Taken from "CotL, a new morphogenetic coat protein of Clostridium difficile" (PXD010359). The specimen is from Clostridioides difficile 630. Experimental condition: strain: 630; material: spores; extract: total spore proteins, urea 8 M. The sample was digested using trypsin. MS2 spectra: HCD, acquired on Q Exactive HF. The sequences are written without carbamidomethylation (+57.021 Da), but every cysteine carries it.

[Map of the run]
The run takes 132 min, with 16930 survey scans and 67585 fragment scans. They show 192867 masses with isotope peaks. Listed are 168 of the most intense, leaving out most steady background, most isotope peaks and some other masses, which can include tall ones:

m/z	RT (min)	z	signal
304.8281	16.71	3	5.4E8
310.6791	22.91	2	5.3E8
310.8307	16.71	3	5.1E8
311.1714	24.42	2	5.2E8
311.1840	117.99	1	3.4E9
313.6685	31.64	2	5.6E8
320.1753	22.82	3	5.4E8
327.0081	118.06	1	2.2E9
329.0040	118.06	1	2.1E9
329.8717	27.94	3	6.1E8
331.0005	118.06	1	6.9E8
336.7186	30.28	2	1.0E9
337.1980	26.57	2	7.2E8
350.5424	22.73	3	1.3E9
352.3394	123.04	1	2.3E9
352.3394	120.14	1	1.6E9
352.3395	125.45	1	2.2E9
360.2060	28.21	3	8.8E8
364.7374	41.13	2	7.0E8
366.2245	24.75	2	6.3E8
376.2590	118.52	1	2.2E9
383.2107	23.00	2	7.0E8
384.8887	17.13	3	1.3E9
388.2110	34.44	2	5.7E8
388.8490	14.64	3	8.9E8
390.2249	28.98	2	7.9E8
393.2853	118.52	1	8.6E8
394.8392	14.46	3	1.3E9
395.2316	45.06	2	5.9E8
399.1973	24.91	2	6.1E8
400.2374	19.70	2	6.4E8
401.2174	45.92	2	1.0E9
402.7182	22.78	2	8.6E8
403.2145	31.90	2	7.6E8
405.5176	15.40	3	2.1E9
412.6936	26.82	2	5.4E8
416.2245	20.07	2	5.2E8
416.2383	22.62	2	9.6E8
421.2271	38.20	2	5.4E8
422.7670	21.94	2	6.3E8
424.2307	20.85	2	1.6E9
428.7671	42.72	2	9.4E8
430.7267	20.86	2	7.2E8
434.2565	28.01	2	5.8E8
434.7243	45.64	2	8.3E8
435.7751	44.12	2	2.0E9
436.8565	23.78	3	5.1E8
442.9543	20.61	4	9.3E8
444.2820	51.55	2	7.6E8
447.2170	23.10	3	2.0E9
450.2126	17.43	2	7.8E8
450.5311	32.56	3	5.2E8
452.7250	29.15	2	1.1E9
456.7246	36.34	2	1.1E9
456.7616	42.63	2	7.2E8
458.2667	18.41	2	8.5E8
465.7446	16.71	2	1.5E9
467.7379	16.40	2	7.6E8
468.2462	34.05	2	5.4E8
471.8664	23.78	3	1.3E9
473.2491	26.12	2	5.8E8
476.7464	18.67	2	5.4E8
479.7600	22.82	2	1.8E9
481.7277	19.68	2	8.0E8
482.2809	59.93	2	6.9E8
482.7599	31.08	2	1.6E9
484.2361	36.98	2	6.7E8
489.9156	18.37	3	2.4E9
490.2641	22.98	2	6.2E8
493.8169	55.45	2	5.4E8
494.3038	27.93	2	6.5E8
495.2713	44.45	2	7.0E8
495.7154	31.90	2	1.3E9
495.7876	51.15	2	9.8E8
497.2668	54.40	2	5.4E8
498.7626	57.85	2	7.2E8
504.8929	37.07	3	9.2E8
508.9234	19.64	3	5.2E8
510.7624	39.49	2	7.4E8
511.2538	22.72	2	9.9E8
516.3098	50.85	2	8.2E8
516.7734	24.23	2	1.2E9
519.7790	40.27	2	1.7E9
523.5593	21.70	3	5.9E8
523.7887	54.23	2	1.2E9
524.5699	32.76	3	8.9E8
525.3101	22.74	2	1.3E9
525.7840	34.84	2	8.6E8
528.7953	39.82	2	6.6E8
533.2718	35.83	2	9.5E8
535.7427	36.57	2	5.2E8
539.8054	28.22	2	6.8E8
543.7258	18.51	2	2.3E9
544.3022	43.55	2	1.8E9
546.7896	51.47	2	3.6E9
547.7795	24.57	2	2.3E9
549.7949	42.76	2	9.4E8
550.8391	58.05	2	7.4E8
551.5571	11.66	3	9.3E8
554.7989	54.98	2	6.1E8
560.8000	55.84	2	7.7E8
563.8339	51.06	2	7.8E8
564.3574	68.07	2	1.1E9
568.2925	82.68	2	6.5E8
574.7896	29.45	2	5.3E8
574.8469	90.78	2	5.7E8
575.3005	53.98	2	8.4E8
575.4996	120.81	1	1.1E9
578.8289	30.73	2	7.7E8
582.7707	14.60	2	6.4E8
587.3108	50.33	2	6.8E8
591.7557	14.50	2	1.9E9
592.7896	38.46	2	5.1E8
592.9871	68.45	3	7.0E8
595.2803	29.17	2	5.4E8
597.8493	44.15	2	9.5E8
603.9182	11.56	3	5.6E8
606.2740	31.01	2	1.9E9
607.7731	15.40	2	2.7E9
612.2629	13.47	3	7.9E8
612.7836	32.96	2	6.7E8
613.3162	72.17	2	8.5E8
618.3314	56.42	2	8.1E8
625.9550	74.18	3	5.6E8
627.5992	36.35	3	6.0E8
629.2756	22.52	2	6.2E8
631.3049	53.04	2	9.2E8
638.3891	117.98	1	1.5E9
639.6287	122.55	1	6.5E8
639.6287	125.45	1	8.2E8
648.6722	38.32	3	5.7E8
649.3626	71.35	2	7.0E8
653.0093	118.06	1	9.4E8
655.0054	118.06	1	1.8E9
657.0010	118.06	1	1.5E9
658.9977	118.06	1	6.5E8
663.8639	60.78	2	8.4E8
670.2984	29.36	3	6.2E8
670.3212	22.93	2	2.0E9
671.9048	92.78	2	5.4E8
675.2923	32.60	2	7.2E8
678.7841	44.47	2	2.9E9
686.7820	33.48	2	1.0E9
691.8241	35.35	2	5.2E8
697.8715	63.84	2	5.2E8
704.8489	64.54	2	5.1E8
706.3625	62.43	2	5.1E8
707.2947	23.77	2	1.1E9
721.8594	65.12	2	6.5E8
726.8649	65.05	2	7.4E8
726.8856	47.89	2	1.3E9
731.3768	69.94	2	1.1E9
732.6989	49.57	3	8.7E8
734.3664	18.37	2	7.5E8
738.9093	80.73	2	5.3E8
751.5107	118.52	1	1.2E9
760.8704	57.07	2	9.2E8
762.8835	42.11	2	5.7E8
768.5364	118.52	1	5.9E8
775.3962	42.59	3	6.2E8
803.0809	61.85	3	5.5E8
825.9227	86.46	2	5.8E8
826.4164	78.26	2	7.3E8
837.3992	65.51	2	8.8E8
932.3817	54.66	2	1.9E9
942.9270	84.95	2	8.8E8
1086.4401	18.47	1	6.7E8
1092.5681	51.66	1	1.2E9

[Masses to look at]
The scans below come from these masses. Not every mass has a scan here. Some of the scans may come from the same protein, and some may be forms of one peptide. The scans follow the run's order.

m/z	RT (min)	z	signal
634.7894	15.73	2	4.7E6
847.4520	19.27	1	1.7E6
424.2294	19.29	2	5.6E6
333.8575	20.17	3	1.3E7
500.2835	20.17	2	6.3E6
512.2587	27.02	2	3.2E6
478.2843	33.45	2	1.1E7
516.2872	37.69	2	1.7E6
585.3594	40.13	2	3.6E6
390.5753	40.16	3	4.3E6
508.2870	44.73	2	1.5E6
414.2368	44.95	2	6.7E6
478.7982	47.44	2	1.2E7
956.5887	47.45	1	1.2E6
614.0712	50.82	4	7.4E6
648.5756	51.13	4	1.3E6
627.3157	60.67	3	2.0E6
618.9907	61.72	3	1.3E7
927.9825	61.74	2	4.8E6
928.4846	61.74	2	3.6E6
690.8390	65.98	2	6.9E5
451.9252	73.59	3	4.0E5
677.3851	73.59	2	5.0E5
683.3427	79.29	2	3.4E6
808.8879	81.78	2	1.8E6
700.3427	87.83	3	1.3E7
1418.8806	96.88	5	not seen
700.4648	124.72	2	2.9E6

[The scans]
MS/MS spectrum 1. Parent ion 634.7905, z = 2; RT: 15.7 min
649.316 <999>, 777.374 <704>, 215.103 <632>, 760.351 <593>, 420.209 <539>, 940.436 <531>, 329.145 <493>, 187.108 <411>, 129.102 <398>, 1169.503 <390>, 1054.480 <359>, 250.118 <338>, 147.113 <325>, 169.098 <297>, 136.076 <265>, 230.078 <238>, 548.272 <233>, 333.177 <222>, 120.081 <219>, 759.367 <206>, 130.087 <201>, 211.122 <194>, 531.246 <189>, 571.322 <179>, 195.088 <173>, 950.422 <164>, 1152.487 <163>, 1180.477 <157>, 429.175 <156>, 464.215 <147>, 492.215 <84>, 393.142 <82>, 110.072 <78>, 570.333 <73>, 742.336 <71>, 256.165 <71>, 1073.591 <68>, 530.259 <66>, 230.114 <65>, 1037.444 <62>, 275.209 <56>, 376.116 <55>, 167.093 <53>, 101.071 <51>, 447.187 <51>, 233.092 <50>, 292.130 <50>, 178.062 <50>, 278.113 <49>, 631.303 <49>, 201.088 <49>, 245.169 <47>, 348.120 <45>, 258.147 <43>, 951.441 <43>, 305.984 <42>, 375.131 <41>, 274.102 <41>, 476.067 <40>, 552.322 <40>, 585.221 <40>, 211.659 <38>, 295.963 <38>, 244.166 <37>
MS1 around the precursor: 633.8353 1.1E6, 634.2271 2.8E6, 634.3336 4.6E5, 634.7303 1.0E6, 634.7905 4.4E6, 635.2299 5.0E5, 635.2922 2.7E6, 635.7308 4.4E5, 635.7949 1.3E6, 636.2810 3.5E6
Best match: VDNYQTQSGEK (99%)
From: Single-stranded DNA-binding protein (ssb1, Q181R6)
Peak assignments: y1 147.113, y3 333.177, y4 420.209, y5 548.272, y6 649.316, y7 777.374, y8 940.436, y9 1054.480, y10 1169.503, b2 215.103, b3 329.145, b4 492.215, y1-H2O 129.102, y1-NH3 130.087, y2-H2O 258.147, y5-H2O 530.259, y5-NH3 531.246, y6-H2O 631.303, y7-H2O 759.367, y7-NH3 760.351, y9-NH3 1037.444, y10-NH3 1152.487, a2 187.108, a4 464.215, internal DN 230.078, internal QT 230.114, internal NY-CO 250.118, internal SGE 274.102, internal NY 278.113, internal YQ 292.130, internal DNY 393.142, imm Q 101.071, imm Y 136.076

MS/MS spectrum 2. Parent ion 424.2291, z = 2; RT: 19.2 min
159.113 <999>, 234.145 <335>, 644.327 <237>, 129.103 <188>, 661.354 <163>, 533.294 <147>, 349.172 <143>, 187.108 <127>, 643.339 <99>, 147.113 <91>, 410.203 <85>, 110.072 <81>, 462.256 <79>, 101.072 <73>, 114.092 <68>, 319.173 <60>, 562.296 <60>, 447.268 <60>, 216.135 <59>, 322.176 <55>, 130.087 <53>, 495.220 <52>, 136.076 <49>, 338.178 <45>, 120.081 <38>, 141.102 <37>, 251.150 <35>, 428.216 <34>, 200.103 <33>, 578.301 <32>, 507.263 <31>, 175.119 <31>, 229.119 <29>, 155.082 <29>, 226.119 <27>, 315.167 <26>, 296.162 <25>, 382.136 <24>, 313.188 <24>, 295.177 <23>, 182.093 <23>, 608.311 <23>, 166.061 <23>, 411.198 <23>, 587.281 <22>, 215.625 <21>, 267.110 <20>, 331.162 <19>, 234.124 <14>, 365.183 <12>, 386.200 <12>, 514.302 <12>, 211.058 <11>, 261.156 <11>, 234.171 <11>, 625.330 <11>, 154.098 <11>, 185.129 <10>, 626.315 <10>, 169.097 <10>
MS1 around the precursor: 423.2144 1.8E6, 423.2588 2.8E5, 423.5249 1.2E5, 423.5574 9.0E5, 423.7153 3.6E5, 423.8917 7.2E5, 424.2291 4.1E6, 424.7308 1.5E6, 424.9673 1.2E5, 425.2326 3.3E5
Best match: SVQALDSK (99%)
From: Single-stranded DNA-binding protein (ssb1, Q181R6)
Peak assignments: y1 147.113, y2 234.145, y3 349.172, y4 462.256, y5 533.294, y6 661.354, b2 187.108, b3 315.167, b4 386.200, y1-H2O 129.103, y1-NH3 130.087, y2-H2O 216.135, y3-H2O 331.162, y6-H2O 643.339, y6-NH3 644.327, y6-H2O^2 322.176, b2-H2O 169.097, a2 159.113, internal AL 185.129, internal QA 200.103, internal LD 229.119, internal QAL 313.188, internal QALD 428.216, imm Q 101.072
Probably mixed in: LHEDLVDKGSR (3+, m/z 423.56): y1 175.119, b2 251.150, y3 319.173, y4 447.268, b4 495.220, y5 562.296

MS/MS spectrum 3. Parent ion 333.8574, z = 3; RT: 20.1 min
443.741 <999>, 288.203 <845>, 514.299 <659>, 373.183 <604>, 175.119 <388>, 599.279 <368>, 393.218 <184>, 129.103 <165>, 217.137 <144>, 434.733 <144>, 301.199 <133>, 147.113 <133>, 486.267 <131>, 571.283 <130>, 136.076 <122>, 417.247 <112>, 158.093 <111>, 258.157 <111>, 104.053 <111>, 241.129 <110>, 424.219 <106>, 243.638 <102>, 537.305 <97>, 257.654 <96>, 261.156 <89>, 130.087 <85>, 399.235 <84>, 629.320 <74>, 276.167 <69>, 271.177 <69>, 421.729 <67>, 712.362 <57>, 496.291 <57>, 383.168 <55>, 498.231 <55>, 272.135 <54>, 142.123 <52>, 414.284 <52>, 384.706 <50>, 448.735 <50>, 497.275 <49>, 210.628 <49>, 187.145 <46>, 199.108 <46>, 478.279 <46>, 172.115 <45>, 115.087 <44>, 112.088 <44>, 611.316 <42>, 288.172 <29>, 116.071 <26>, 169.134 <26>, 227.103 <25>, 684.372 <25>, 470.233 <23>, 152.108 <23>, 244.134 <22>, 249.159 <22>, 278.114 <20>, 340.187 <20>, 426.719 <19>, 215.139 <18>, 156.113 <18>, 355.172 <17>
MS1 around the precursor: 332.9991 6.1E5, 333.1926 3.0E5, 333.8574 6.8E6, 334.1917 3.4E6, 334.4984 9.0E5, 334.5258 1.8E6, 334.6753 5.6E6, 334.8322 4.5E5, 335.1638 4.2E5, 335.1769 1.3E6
Best match: LTRDPELR (99%)
From: Single-stranded DNA-binding protein (ssb1, Q181R6)
Peak assignments: y1 175.119, y2 288.203, y3 417.247, y4 514.299, y4^2 257.654, y5 629.320, y6^2 393.218, y7^2 443.741, b2 215.139, b4 486.267, b4^2 243.638, b6 712.362, y1-NH3 158.093, y2-NH3 271.177, y3-H2O 399.235, y4-H2O 496.291, y4-NH3 497.275, y5-H2O 611.316, y6-NH3^2 384.706, y7-H2O^2 434.733, a2 187.145, a6 684.372, internal PE-CO 199.108, internal PE 227.103, internal TR 258.157, internal RD 272.135, internal PEL 340.187, internal TRD-H2O 355.172, internal TRD 373.183, internal RDPE 498.231, imm R-NH3 112.088

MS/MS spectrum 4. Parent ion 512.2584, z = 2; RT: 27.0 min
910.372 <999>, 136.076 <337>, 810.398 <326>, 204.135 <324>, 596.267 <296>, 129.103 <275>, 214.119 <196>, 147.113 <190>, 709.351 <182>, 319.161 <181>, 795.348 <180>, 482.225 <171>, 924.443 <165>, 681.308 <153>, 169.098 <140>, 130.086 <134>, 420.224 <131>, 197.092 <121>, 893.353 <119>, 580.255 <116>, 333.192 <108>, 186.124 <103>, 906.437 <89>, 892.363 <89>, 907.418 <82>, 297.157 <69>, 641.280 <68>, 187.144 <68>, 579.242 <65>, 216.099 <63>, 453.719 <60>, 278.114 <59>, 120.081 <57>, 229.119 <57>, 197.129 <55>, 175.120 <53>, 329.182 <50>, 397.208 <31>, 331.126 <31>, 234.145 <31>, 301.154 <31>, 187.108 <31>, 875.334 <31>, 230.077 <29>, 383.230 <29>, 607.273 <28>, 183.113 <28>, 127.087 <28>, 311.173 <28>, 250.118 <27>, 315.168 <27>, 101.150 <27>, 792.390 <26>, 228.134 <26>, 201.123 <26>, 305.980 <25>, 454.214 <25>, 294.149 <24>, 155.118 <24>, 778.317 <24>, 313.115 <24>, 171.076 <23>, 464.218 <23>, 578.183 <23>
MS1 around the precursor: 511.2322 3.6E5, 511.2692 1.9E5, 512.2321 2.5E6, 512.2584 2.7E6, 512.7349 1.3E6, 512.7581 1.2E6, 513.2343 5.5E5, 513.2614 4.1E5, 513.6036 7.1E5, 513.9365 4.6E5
Best match: VNTLNYDGK (99%)
From: Large ribosomal subunit protein uL23 (rplW, Q18CF8)
Peak assignments: y1 147.113, y2 204.135, y3 319.161, y4 482.225, y5 596.267, y6 709.351, y7 810.398, y8 924.443, b2 214.119, b3 315.168, y1-H2O 129.103, y1-NH3 130.086, y2-NH3 187.108, y3-H2O 301.154, y4-H2O 464.218, y5-NH3 579.242, y7-H2O 792.390, y8-H2O 906.437, y8-NH3 907.418, y8-H2O^2 453.719, y8-NH3^2 454.214, b2-NH3 197.092, b3-H2O 297.157, a2 186.124, internal NT 216.099, internal LN 228.134, internal NY-CO 250.118, internal NY 278.114, internal NTL-H2O 311.173, internal NTL 329.182, imm Y 136.076

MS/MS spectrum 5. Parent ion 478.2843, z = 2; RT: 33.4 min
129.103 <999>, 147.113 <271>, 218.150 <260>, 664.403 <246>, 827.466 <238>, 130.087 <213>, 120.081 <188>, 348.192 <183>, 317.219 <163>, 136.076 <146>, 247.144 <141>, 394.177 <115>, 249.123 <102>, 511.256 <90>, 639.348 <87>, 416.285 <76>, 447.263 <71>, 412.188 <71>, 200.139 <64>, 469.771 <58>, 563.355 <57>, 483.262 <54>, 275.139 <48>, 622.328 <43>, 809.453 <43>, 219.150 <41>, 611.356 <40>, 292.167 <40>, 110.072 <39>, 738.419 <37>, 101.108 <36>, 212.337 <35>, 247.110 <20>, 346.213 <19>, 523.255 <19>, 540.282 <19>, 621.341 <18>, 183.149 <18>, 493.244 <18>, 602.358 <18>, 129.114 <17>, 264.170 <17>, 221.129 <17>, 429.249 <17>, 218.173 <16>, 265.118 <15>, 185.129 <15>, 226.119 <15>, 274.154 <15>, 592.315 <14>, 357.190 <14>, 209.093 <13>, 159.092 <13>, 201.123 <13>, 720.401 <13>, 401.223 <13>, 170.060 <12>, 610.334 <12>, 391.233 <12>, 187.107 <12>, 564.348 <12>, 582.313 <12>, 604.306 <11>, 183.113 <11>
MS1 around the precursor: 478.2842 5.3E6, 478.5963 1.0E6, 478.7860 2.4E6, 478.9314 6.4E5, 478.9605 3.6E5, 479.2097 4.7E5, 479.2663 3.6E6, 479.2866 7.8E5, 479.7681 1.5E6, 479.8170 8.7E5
Best match: KYTFVVAK (99%)
From: Large ribosomal subunit protein uL23 (rplW, Q18CF8)
Peak assignments: y1 147.113, y2 218.150, y3 317.219, y4 416.285, y5 563.355, y6 664.403, y7 827.466, b2 292.167, b4 540.282, b5 639.348, b6 738.419, b7 809.453, y1-H2O 129.103, y1-NH3 130.087, y2-H2O 200.139, y2-NH3 201.123, b2-H2O 274.154, b2-NH3 275.139, b4-NH3 523.255, b5-H2O 621.341, b5-NH3 622.328, b6-H2O 720.401, a1 101.108, a2 264.170, a5 611.356, prec-NH3^2 469.771, internal FV-CO 219.150, internal TF-CO 221.129, internal YT-H2O 247.110, internal FV 247.144, internal TF 249.123, internal YT 265.118, internal FVV 346.213, internal TFV 348.192, internal YTF-H2O 394.177, internal YTF 412.188, internal TFVV 447.263, internal YTFV 511.256, imm F 120.081, imm Y 136.076

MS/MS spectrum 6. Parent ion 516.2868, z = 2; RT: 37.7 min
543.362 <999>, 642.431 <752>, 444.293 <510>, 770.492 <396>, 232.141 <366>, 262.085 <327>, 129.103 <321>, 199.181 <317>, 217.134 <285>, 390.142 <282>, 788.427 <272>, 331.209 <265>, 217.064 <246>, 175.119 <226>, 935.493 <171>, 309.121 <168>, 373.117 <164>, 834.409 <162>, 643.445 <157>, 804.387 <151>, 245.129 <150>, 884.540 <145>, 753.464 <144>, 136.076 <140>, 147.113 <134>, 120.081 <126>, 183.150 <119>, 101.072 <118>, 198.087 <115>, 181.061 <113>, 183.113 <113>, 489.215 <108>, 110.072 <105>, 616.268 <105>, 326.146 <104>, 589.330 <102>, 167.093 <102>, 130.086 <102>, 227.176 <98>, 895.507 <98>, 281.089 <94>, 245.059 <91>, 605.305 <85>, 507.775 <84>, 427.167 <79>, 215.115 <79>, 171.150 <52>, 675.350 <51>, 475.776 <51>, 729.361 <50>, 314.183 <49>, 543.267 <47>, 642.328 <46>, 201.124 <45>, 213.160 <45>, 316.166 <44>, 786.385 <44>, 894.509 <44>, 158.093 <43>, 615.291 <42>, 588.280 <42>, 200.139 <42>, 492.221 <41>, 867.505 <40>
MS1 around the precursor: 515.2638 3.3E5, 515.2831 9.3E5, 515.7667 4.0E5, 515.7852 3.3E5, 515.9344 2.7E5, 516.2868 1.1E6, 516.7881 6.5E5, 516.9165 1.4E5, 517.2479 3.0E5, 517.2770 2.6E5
Best match: M[Oxidation]NQVVLVGR (99%)
From: Single-stranded DNA-binding protein (ssb1, Q181R6)
Peak assignments: y1 175.119, y2 232.141, y3 331.209, y4 444.293, y5 543.362, y6 642.431, y7 770.492, y8 884.540, b2 262.085, b3 390.142, b4 489.215, b5 588.280, y1-NH3 158.093, y2-NH3 215.115, y3-NH3 314.183, y7-NH3 753.464, y8-NH3 867.505, b2-CH4SO 198.087, b2-NH3 245.059, b3-CH4SO 326.146, b3-NH3 373.117, prec-NH3^2 507.775, internal VL 213.160, imm Q 101.072

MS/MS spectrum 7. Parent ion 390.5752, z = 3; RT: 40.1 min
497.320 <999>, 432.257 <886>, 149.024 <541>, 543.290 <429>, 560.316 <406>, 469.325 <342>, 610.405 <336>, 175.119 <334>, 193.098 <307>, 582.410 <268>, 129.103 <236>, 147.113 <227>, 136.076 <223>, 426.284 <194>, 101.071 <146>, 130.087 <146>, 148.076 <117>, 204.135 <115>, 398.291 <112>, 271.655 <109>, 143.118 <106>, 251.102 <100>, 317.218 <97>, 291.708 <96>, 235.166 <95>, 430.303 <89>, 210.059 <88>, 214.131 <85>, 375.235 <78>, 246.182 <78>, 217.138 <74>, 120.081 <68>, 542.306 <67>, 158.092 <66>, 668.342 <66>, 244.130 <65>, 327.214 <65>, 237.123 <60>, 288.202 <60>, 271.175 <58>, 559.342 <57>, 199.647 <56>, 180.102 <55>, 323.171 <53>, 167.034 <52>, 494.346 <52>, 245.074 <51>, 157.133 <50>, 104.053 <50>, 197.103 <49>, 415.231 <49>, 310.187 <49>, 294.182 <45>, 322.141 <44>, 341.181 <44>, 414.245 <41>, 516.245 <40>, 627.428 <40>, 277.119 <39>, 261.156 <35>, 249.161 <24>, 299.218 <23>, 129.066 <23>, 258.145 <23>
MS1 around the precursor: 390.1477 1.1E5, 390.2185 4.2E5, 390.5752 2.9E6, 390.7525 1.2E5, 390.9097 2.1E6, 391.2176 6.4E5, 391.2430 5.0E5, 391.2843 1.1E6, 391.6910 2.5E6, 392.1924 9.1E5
Best match: GRLVALQGSIR (99%)
From: Single-stranded DNA-binding protein (ssb1, Q181R6)
Peak assignments: y1 175.119, y2 288.202, y3 375.235, y4 432.257, y5 560.316, b2 214.131, b3 327.214, b4 426.284, b5 497.320, b5^2 249.161, b6 610.405, y1-NH3 158.092, y2-NH3 271.175, y4-H2O 414.245, y4-NH3 415.231, y5-H2O 542.306, y5-NH3 543.290, y5-H2O^2 271.655, b2-NH3 197.103, b3-NH3 310.187, a3 299.218, a4 398.291, a5 469.325, a6 582.410, internal GSI 258.145, imm Q 101.071

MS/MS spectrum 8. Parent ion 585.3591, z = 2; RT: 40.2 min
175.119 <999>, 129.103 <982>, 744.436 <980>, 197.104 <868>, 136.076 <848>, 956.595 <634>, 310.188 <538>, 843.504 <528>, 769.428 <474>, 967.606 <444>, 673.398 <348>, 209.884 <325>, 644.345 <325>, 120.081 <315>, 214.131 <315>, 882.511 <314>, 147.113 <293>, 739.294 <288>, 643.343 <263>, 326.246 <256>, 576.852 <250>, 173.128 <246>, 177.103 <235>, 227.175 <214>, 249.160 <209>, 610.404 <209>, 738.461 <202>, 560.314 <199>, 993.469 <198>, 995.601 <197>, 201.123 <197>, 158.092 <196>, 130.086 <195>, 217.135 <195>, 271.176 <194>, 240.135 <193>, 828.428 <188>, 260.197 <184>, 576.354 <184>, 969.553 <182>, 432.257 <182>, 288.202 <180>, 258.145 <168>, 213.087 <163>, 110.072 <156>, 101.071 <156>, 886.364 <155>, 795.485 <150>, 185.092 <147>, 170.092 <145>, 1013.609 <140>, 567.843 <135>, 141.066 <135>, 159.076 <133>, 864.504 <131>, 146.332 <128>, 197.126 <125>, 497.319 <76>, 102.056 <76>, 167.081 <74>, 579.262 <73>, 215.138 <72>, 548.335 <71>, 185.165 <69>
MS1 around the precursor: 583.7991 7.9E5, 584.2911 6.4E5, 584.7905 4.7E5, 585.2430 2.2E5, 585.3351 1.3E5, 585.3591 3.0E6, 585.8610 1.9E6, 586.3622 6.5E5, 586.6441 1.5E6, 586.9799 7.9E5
The same neutral mass as scan 7, in a different charge state and at about the same time. The peaks in common include that scan's b2, b5, b5^2, b6, y1, y2, y4 and y5.
Best match: GRLVALQGSIR (99%)
From: Single-stranded DNA-binding protein (ssb1, Q181R6)
Peak assignments: y1 175.119, y2 288.202, y4 432.257, y5 560.314, y6 673.398, y7 744.436, y8 843.504, y9 956.595, b2 214.131, b5 497.319, b5^2 249.160, b6 610.404, b7 738.461, b8 795.485, b9 882.511, b10 995.601, y1-NH3 158.092, y2-NH3 271.176, y10-NH3^2 548.335, b2-NH3 197.104, b3-NH3 310.188, b9-H2O 864.504, a10 967.606, prec-H2O^2 576.354, prec-NH3^2 576.852, internal SI-CO 173.128, internal SI 201.123, internal GSI-H2O 240.135, internal GSI 258.145, imm Q 101.071

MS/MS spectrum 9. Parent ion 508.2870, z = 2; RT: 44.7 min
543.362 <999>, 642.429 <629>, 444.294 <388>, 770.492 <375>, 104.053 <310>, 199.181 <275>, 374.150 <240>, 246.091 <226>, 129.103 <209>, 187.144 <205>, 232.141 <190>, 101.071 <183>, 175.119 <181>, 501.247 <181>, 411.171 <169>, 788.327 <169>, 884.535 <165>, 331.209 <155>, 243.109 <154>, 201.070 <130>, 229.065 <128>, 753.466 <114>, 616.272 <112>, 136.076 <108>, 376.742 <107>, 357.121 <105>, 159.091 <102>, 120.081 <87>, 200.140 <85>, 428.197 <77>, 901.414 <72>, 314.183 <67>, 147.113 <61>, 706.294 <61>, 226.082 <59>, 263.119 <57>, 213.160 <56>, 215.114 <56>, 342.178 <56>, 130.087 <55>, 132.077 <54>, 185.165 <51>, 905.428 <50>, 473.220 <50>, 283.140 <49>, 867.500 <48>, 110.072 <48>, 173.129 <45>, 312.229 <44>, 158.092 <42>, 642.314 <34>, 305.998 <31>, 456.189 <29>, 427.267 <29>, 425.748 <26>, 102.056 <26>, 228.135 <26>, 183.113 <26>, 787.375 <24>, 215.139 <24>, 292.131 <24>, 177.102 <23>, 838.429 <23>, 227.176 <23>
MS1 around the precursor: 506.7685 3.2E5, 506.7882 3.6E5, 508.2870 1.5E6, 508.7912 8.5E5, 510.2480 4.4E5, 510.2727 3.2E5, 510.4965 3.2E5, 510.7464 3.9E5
Compared with scan 6, the neutral mass is about 16.00 Da lighter. The peaks in common include scan 6's y1, y2, y3, y4, y5, y6, y7 and y8. Shifted by that mass: scan 6's b2 to 246.091, b3 to 374.150, b4 to 473.220.
Best match: MNQVVLVGR (99%)
From: Single-stranded DNA-binding protein (ssb1, Q181R6)
Peak assignments: y1 175.119, y2 232.141, y3 331.209, y4 444.294, y5 543.362, y6 642.429, y7 770.492, y8 884.535, b2 246.091, b3 374.150, b4 473.220, y1-NH3 158.092, y2-NH3 215.114, y3-NH3 314.183, y4-NH3 427.267, y7-NH3 753.466, y8-NH3 867.500, b2-NH3 229.065, b3-NH3 357.121, b4-NH3 456.189, internal VL-CO 185.165, internal QV-CO 200.140, internal VL 213.160, internal QV 228.135, internal NQ 243.109, internal VVL 312.229, internal NQV 342.178, imm Q 101.071, imm M 104.053

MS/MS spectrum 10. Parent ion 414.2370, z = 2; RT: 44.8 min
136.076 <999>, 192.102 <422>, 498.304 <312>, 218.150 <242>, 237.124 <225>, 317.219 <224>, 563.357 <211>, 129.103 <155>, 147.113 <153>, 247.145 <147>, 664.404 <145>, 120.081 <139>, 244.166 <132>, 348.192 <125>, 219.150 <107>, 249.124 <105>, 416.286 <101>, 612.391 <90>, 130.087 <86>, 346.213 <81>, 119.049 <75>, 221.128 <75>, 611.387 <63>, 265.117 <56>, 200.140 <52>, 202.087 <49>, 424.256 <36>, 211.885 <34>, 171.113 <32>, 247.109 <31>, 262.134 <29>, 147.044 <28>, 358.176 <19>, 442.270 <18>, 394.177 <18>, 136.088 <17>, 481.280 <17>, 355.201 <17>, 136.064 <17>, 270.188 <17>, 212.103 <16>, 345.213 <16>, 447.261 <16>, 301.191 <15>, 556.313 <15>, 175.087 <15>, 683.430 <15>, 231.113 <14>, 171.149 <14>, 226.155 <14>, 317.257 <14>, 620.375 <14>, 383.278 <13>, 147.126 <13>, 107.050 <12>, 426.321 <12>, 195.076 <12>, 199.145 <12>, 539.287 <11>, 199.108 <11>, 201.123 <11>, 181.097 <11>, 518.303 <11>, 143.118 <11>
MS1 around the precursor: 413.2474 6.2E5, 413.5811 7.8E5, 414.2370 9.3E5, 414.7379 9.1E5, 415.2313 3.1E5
Against scan 5, this peptide measures about 128.09 Da lighter. The peaks in common include scan 5's y1, y2, y3, y4, y5 and y6.
Best match: YTFVVAK (99%)
From: Large ribosomal subunit protein uL23 (rplW, Q18CF8)
Peak assignments: y1 147.113, y2 218.150, y3 317.219, y4 416.286, y5 563.357, y6 664.404, b2 265.117, y1-H2O 129.103, y1-NH3 130.087, y2-H2O 200.140, y2-NH3 201.123, b2-H2O 247.109, b3-H2O 394.177, a2 237.124, internal VA-CO 143.118, internal VA 171.113, internal VV-CO 171.149, internal VV 199.145, internal FV-CO 219.150, internal TF-CO 221.128, internal TF-H2O 231.113, internal FV 247.145, internal TF 249.124, internal FVV 346.213, internal TFV 348.192, internal TFVV 447.261, imm F 120.081, imm Y 136.076
Probably mixed in: RLIDIANPTPK (3+, m/z 413.25): y2 244.166, y3 345.213, b3 383.278, y4 442.270, b4 498.304, y5 556.313, b5 611.387

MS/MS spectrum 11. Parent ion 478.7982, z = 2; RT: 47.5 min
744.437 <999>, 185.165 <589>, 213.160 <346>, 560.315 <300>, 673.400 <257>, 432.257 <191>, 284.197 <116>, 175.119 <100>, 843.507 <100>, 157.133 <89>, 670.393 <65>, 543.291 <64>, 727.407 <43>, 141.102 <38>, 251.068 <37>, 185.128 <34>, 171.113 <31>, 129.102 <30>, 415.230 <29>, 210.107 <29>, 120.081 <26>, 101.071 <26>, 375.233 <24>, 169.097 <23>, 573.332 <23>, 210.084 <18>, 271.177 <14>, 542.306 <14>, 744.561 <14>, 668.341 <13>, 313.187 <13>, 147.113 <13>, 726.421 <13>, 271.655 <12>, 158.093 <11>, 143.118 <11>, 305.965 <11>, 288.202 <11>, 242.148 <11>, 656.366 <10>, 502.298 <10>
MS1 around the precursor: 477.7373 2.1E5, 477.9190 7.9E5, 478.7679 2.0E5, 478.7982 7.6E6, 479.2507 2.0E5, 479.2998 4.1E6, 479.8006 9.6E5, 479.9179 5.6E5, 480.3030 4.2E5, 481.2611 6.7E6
Compared with scan 8, the neutral mass is about 213.12 Da lighter. The peaks in common include that scan's y1, y2, y4, y5, y6, y7 and y8. Moved by the same mass: scan 8's b5 to 284.197 (b3 here).
Best match: LVALQGSIR (99%)
From: Single-stranded DNA-binding protein (ssb1, Q181R6)
Peak assignments: y1 175.119, y2 288.202, y3 375.233, y4 432.257, y5 560.315, y6 673.400, y7 744.437, y8 843.507, b2 213.160, b3 284.197, y1-NH3 158.093, y2-NH3 271.177, y4-NH3 415.230, y5-H2O 542.306, y5-NH3 543.291, y5-H2O^2 271.655, y7-H2O 726.421, y7-NH3 727.407, a2 185.165, internal VA-CO 143.118, internal AL-CO 157.133, internal VA 171.113, internal AL 185.128, internal LQ 242.148, internal ALQ 313.187, imm Q 101.071

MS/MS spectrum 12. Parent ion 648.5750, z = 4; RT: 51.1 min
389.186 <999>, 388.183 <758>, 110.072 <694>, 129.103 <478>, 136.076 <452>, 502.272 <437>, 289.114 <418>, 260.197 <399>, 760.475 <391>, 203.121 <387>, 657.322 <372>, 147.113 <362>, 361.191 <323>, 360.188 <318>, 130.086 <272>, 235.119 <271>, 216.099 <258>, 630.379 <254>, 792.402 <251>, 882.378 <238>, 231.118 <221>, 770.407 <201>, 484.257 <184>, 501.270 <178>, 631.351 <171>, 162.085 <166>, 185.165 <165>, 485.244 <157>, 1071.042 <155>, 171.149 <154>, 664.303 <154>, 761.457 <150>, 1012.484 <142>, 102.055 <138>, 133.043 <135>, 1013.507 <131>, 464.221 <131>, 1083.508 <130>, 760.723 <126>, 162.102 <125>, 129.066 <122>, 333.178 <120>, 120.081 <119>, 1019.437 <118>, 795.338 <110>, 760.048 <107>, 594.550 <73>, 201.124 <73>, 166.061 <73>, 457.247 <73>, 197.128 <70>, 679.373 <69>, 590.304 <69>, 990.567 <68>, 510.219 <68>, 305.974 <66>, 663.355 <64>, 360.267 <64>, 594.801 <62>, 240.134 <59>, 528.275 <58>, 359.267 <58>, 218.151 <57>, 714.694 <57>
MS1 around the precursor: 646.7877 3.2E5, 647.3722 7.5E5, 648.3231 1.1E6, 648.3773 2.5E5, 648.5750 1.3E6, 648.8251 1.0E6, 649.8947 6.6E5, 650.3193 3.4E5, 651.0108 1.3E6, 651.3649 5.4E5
Best match: TNPHDVIIRPVVTEHSMAEMGEK picked at isotope +1 (99%)
From: Large ribosomal subunit protein uL23 (rplW, Q18CF8)
Peak assignments: y1 147.113, y3 333.178, y4 464.221, y7 795.338, y8 882.378, y9 1019.437, y9^2 510.219, y19^2 1071.042, y20^3 760.048, y21^3 792.402, y21^4 594.550, b2 216.099, b6 664.303, y1-H2O 129.103, y1-NH3 130.086, imm E 102.055, imm H 110.072, y21^4 13C 594.801

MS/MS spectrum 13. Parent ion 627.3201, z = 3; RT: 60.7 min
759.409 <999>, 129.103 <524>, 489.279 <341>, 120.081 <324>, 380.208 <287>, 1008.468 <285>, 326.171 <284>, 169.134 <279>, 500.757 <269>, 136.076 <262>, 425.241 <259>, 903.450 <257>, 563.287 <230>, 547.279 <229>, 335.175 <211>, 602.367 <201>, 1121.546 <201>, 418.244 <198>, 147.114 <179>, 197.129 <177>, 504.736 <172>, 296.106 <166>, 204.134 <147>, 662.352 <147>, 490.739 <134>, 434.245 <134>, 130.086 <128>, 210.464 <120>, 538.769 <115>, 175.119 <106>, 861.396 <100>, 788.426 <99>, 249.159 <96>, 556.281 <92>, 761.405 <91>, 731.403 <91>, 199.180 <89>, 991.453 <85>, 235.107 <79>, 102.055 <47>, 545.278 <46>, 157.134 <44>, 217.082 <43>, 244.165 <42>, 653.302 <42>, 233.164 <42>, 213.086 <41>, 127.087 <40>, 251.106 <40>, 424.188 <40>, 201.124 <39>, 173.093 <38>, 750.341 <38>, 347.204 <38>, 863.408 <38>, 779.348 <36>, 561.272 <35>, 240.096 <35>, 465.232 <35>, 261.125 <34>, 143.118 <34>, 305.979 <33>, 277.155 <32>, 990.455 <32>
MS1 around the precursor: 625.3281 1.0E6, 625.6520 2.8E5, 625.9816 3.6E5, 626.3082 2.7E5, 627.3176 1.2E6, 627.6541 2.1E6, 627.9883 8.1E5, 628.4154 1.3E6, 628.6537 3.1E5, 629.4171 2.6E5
Best match: KDGSKETDFIPVEVMGK (99%)
From: Single-stranded DNA-binding protein (ssb1, Q181R6)
Peak assignments: y1 147.114, y2 204.134, y3 335.175, y4 434.245, y5 563.287, y6 662.352, y7 759.409, y7^2 380.208, b8 861.396, b9 1008.468, b9^2 504.736, b10 1121.546, b10^2 561.272, y1-H2O 129.103, y1-NH3 130.086, y5-H2O 545.278, b9-H2O 990.455, internal PV-CO 169.134, internal PV 197.129, internal TD 217.082, internal PVE 326.171, internal PVEV 425.241, internal PVEVM 556.281, imm E 102.055, imm F 120.081

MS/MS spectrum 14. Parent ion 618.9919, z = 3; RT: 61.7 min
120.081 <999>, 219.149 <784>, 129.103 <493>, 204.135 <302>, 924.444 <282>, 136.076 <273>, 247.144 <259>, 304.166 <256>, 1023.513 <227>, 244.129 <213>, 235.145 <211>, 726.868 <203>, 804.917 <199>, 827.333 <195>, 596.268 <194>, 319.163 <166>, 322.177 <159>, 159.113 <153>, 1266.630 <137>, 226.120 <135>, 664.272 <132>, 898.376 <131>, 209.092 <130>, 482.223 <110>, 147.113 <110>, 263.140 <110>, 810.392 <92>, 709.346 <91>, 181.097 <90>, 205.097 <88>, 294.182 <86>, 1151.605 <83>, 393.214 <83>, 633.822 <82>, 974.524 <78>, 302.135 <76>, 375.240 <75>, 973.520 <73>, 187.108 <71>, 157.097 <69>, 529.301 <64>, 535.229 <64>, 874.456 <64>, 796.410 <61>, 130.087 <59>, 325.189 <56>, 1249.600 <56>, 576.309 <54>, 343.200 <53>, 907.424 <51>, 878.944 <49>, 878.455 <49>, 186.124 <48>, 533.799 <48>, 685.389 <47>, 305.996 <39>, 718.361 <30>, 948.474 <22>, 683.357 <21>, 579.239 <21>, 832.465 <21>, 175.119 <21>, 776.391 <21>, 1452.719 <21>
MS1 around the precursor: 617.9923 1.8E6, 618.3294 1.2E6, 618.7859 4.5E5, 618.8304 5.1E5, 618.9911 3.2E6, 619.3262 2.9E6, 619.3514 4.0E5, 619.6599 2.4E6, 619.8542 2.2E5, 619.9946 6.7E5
Compared with scan 4, this peptide measures about 831.45 Da heavier. Shared peaks include scan 4's y1, y2, y3, y4, y5, y6, y7 and y8.
Best match: VFGVSVDKVNTLNYDGK (99%)
From: Large ribosomal subunit protein uL23 (rplW, Q18CF8)
Peak assignments: y1 147.113, y2 204.135, y3 319.163, y4 482.223, y5 596.268, y6 709.346, y7 810.392, y8 924.444, y9 1023.513, y10 1151.605, y10^2 576.309, y11 1266.630, y11^2 633.822, y12^2 683.357, y13 1452.719, y13^2 726.868, y14^2 776.391, y15^2 804.917, y16^2 878.455, b2 247.144, b3 304.166, b8 832.465, y1-H2O 129.103, y1-NH3 130.087, y2-H2O 186.124, y2-NH3 187.108, y3-NH3 302.135, y5-NH3 579.239, y8-NH3 907.424, y11-NH3 1249.600, y13-NH3^2 718.361, y15-NH3^2 796.410, a2 219.149, internal GV 157.097, internal FG 205.097, internal DK 244.129, internal VDK 343.200, imm F 120.081, imm Y 136.076

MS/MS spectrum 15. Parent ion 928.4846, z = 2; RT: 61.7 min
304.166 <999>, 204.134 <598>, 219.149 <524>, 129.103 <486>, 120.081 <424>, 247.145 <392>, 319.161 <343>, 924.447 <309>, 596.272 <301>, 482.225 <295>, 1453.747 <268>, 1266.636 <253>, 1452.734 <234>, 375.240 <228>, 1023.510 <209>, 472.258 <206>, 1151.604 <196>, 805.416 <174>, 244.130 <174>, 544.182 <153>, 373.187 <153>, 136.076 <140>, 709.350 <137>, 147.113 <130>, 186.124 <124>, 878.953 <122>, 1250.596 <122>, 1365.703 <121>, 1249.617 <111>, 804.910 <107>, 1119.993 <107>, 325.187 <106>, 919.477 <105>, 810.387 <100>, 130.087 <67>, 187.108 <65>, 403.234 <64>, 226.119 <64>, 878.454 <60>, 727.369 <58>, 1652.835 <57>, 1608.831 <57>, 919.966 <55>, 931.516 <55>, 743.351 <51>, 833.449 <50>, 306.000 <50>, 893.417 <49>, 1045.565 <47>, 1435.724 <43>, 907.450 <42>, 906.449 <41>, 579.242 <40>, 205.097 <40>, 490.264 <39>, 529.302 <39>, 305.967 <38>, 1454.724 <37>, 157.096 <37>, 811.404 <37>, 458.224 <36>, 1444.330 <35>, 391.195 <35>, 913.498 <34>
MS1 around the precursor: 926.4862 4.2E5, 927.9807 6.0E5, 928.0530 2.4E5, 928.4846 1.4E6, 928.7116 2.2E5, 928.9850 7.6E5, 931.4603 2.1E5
Best match: VFGVSVDKVNTLNYDGK picked at isotope +1 (99%)
From: Large ribosomal subunit protein uL23 (rplW, Q18CF8)
Peak assignments: y1 147.113, y2 204.134, y3 319.161, y4 482.225, y5 596.272, y6 709.350, y8 924.447, y9 1023.510, y10 1151.604, y11 1266.636, y12 1365.703, y13 1452.734, y15 1608.831, y15^2 804.910, y16^2 878.454, b2 247.145, b3 304.166, b4 403.234, b5 490.264, b9 931.516, b10 1045.565, y1-H2O 129.103, y1-NH3 130.087, y2-H2O 186.124, y2-NH3 187.108, y5-NH3 579.242, y11-NH3 1249.617, y13-NH3 1435.724, b5-H2O 472.258, a2 219.149, a4 375.240, prec-NH3^2 919.477, internal GV 157.096, internal FG 205.097, internal DK 244.130, internal LNY 391.195, imm F 120.081, imm Y 136.076, y15^2 13C 805.416, y16^2 13C 878.953, y13 13C 1453.747

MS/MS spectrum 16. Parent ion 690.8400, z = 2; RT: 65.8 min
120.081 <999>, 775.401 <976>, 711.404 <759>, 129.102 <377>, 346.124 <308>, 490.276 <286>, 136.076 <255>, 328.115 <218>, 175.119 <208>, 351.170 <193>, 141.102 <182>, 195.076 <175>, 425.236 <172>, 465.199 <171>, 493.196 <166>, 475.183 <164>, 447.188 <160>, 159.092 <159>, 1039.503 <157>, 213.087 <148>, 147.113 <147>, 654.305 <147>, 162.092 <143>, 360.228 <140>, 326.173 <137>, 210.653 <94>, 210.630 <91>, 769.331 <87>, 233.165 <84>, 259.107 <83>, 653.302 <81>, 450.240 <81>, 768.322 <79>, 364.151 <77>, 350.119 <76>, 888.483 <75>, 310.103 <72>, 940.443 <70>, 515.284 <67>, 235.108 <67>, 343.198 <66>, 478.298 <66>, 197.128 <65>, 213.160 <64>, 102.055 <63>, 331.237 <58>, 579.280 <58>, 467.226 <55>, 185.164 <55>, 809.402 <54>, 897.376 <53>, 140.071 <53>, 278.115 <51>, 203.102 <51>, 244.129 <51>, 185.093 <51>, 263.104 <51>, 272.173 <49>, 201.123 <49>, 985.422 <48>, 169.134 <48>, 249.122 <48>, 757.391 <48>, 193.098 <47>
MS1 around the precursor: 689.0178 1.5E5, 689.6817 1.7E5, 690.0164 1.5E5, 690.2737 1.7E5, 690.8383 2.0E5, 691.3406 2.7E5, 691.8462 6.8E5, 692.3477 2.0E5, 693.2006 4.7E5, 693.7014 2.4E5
Best match: ETDFIPVEVM[Oxidation]GK (98%)
From: Single-stranded DNA-binding protein (ssb1, Q181R6)
Peak assignments: y1 147.113, y3 351.170, y4 450.240, y5 579.280, y7 775.401, y8 888.483, b3 346.124, b4 493.196, y1-H2O 129.102, y5-CH4SO 515.284, y7-CH4SO 711.404, y7-H2O 757.391, b2-H2O 213.087, b3-H2O 328.115, b4-H2O 475.183, a1 102.055, a2 203.102, a4 465.199, internal PVE 326.173, internal TDF 364.151, internal PVEV 425.236, imm F 120.081

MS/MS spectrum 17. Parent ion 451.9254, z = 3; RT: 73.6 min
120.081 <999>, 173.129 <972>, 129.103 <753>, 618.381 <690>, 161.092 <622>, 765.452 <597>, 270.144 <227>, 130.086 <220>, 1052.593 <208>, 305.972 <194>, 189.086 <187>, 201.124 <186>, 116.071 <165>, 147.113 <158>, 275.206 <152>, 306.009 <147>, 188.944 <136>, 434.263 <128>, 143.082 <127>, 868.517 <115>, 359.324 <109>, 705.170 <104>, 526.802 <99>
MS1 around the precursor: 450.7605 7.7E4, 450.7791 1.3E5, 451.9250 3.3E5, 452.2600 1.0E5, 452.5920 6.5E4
Best match: TSLSSLFTELKK (95%)
From: Plasmid replication protein RepL domain-containing protein (CD630_20220, Q187Z0)
Peak assignments: y1 147.113, y2 275.206, y5 618.381, y6 765.452, y9 1052.593, y9^2 526.802, b2 189.086, y1-H2O 129.103, y1-NH3 130.086, a2 161.092, internal SL-CO 173.129, internal SL 201.124, imm F 120.081

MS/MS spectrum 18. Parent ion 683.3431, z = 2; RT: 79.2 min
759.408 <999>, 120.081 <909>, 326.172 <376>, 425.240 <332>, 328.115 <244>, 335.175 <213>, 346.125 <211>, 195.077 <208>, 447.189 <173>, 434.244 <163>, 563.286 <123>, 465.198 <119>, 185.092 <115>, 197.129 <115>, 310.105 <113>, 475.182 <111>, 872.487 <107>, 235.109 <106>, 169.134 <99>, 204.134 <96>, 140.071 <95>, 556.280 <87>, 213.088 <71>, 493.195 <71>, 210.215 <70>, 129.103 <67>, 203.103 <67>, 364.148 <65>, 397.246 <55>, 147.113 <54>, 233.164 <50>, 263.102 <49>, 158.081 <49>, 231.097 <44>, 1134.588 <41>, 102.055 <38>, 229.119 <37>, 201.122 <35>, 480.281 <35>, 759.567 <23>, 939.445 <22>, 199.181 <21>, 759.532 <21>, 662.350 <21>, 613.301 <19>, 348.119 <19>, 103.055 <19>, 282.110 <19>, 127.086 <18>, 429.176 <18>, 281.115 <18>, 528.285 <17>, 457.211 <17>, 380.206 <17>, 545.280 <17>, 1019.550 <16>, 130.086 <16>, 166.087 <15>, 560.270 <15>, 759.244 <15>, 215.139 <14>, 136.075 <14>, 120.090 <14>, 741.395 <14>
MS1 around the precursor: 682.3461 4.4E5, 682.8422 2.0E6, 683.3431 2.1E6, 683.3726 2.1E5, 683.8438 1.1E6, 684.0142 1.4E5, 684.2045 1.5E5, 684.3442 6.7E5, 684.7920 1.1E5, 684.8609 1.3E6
Best match: ETDFIPVEVMGK picked at isotope +1 (99%)
From: Single-stranded DNA-binding protein (ssb1, Q181R6)
Peak assignments: y1 147.113, y2 204.134, y3 335.175, y4 434.244, y5 563.286, y6 662.350, y7 759.408, y7^2 380.206, y8 872.487, y9 1019.550, y10 1134.588, b2 231.097, b3 346.125, b4 493.195, y1-H2O 129.103, y1-NH3 130.086, y5-H2O 545.280, y7-H2O 741.395, b2-H2O 213.088, b3-H2O 328.115, b4-H2O 475.182, a1 102.055, a2 203.103, a4 465.198, internal PV-CO 169.134, internal PV 197.129, internal VE-CO 201.122, internal VE 229.119, internal DF-CO 235.109, internal DF 263.102, internal PVE 326.172, internal TDF 364.148, internal PVEV 425.240, internal PVEVM 556.280, internal PVEVMG 613.301, imm F 120.081

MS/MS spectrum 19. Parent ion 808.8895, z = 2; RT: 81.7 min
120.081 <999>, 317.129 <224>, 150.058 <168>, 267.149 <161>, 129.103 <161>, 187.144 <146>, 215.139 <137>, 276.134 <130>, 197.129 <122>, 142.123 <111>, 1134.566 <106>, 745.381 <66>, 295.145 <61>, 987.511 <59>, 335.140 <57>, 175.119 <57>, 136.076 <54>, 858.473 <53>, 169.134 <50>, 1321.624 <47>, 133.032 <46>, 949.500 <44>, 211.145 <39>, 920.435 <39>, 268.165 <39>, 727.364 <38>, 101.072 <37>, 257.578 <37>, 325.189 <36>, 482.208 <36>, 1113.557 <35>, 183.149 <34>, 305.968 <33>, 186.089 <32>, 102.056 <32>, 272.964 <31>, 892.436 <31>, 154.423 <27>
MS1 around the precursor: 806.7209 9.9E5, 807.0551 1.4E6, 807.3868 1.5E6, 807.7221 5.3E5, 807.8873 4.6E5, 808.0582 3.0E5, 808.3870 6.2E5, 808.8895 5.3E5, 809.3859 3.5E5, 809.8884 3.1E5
Best match: LTADSKEIEFFQGM picked at isotope +1 (99%)
From: Large ribosomal subunit protein uL23 (rplW, Q18CF8)
Peak assignments: y1 150.058, y3 335.140, y4 482.208, b2 215.139, b7 745.381, b8 858.473, b9 987.511, b10 1134.566, y3-H2O 317.129, b2-H2O 197.129, b3-H2O 268.165, b7-H2O 727.364, a2 187.144, internal QG 186.089, internal FF-CO 267.149, internal FQ 276.134, internal FF 295.145, imm Q 101.072, imm E 102.056, imm F 120.081

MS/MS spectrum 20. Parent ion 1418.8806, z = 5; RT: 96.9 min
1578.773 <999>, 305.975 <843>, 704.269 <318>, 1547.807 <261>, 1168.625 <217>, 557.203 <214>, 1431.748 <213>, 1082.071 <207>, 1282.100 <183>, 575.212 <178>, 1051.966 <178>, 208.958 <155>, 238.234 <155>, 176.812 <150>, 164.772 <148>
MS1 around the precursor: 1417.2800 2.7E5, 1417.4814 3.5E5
Best match: unknown

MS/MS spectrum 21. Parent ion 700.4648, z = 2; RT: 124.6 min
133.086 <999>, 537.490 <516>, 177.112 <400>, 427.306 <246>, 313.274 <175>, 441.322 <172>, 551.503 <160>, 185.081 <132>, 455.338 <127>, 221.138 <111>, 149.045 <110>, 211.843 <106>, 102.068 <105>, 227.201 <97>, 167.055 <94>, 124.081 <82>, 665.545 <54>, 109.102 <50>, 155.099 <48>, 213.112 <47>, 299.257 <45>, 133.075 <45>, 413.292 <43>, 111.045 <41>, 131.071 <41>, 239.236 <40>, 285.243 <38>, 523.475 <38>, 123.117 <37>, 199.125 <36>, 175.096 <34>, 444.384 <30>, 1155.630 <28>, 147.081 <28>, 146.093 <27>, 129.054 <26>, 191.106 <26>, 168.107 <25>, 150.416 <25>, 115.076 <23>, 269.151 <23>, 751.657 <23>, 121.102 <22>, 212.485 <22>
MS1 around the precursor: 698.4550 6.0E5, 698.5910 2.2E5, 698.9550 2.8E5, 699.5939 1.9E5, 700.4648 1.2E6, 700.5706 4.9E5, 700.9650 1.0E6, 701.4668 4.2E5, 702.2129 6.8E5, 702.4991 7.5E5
Best match: none found

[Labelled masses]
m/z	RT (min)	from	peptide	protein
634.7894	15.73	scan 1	VDNYQTQSGEK	ssb1
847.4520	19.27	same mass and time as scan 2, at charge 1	SVQALDSK	ssb1
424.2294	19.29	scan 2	SVQALDSK	ssb1
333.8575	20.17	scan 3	LTRDPELR	ssb1
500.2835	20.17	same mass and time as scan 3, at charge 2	LTRDPELR	ssb1
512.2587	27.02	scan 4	VNTLNYDGK	rplW
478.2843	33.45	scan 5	KYTFVVAK	rplW
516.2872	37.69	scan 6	M[Oxidation]NQVVLVGR	ssb1
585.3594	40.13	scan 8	GRLVALQGSIR	ssb1
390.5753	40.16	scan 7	GRLVALQGSIR	ssb1
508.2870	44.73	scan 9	MNQVVLVGR	ssb1
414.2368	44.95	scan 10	YTFVVAK	rplW
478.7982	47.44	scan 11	LVALQGSIR	ssb1
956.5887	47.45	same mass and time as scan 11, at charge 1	LVALQGSIR	ssb1
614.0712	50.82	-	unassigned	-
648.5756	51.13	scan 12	TNPHDVIIRPVVTEHSMAEMGEK picked at isotope +1	rplW
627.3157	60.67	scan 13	KDGSKETDFIPVEVMGK	ssb1
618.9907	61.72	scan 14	VFGVSVDKVNTLNYDGK	rplW
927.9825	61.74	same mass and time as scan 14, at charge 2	VFGVSVDKVNTLNYDGK	rplW
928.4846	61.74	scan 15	VFGVSVDKVNTLNYDGK picked at isotope +1	rplW
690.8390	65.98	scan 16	ETDFIPVEVM[Oxidation]GK	ssb1
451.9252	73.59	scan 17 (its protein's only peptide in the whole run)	TSLSSLFTELKK	Plasmid replication protein RepL domain-containing protein (Q187Z0) (rests on one peptide)
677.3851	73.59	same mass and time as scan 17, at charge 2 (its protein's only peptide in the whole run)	TSLSSLFTELKK	Plasmid replication protein RepL domain-containing protein (Q187Z0) (rests on one peptide)
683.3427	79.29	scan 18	ETDFIPVEVMGK picked at isotope +1	ssb1
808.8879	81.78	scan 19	LTADSKEIEFFQGM picked at isotope +1	rplW
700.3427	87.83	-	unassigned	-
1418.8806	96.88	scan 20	unassigned	-
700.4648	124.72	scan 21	unassigned	-

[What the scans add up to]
- Scans 1, 2, 3, 6, 7, 8, 9, 11, 13, 16 and 18: 8 peptides of Single-stranded DNA-binding protein (ssb1, Q181R6). These scans cover residues 1-17, 40-56, 68-89 and 99-106 of its 144 residues.
- Scans 4, 5, 10, 12, 14, 15 and 19: 6 peptides of Large ribosomal subunit protein uL23 (rplW, Q18CF8). These scans cover residues 2-32, 46-62 and 83-96 of its 96 residues.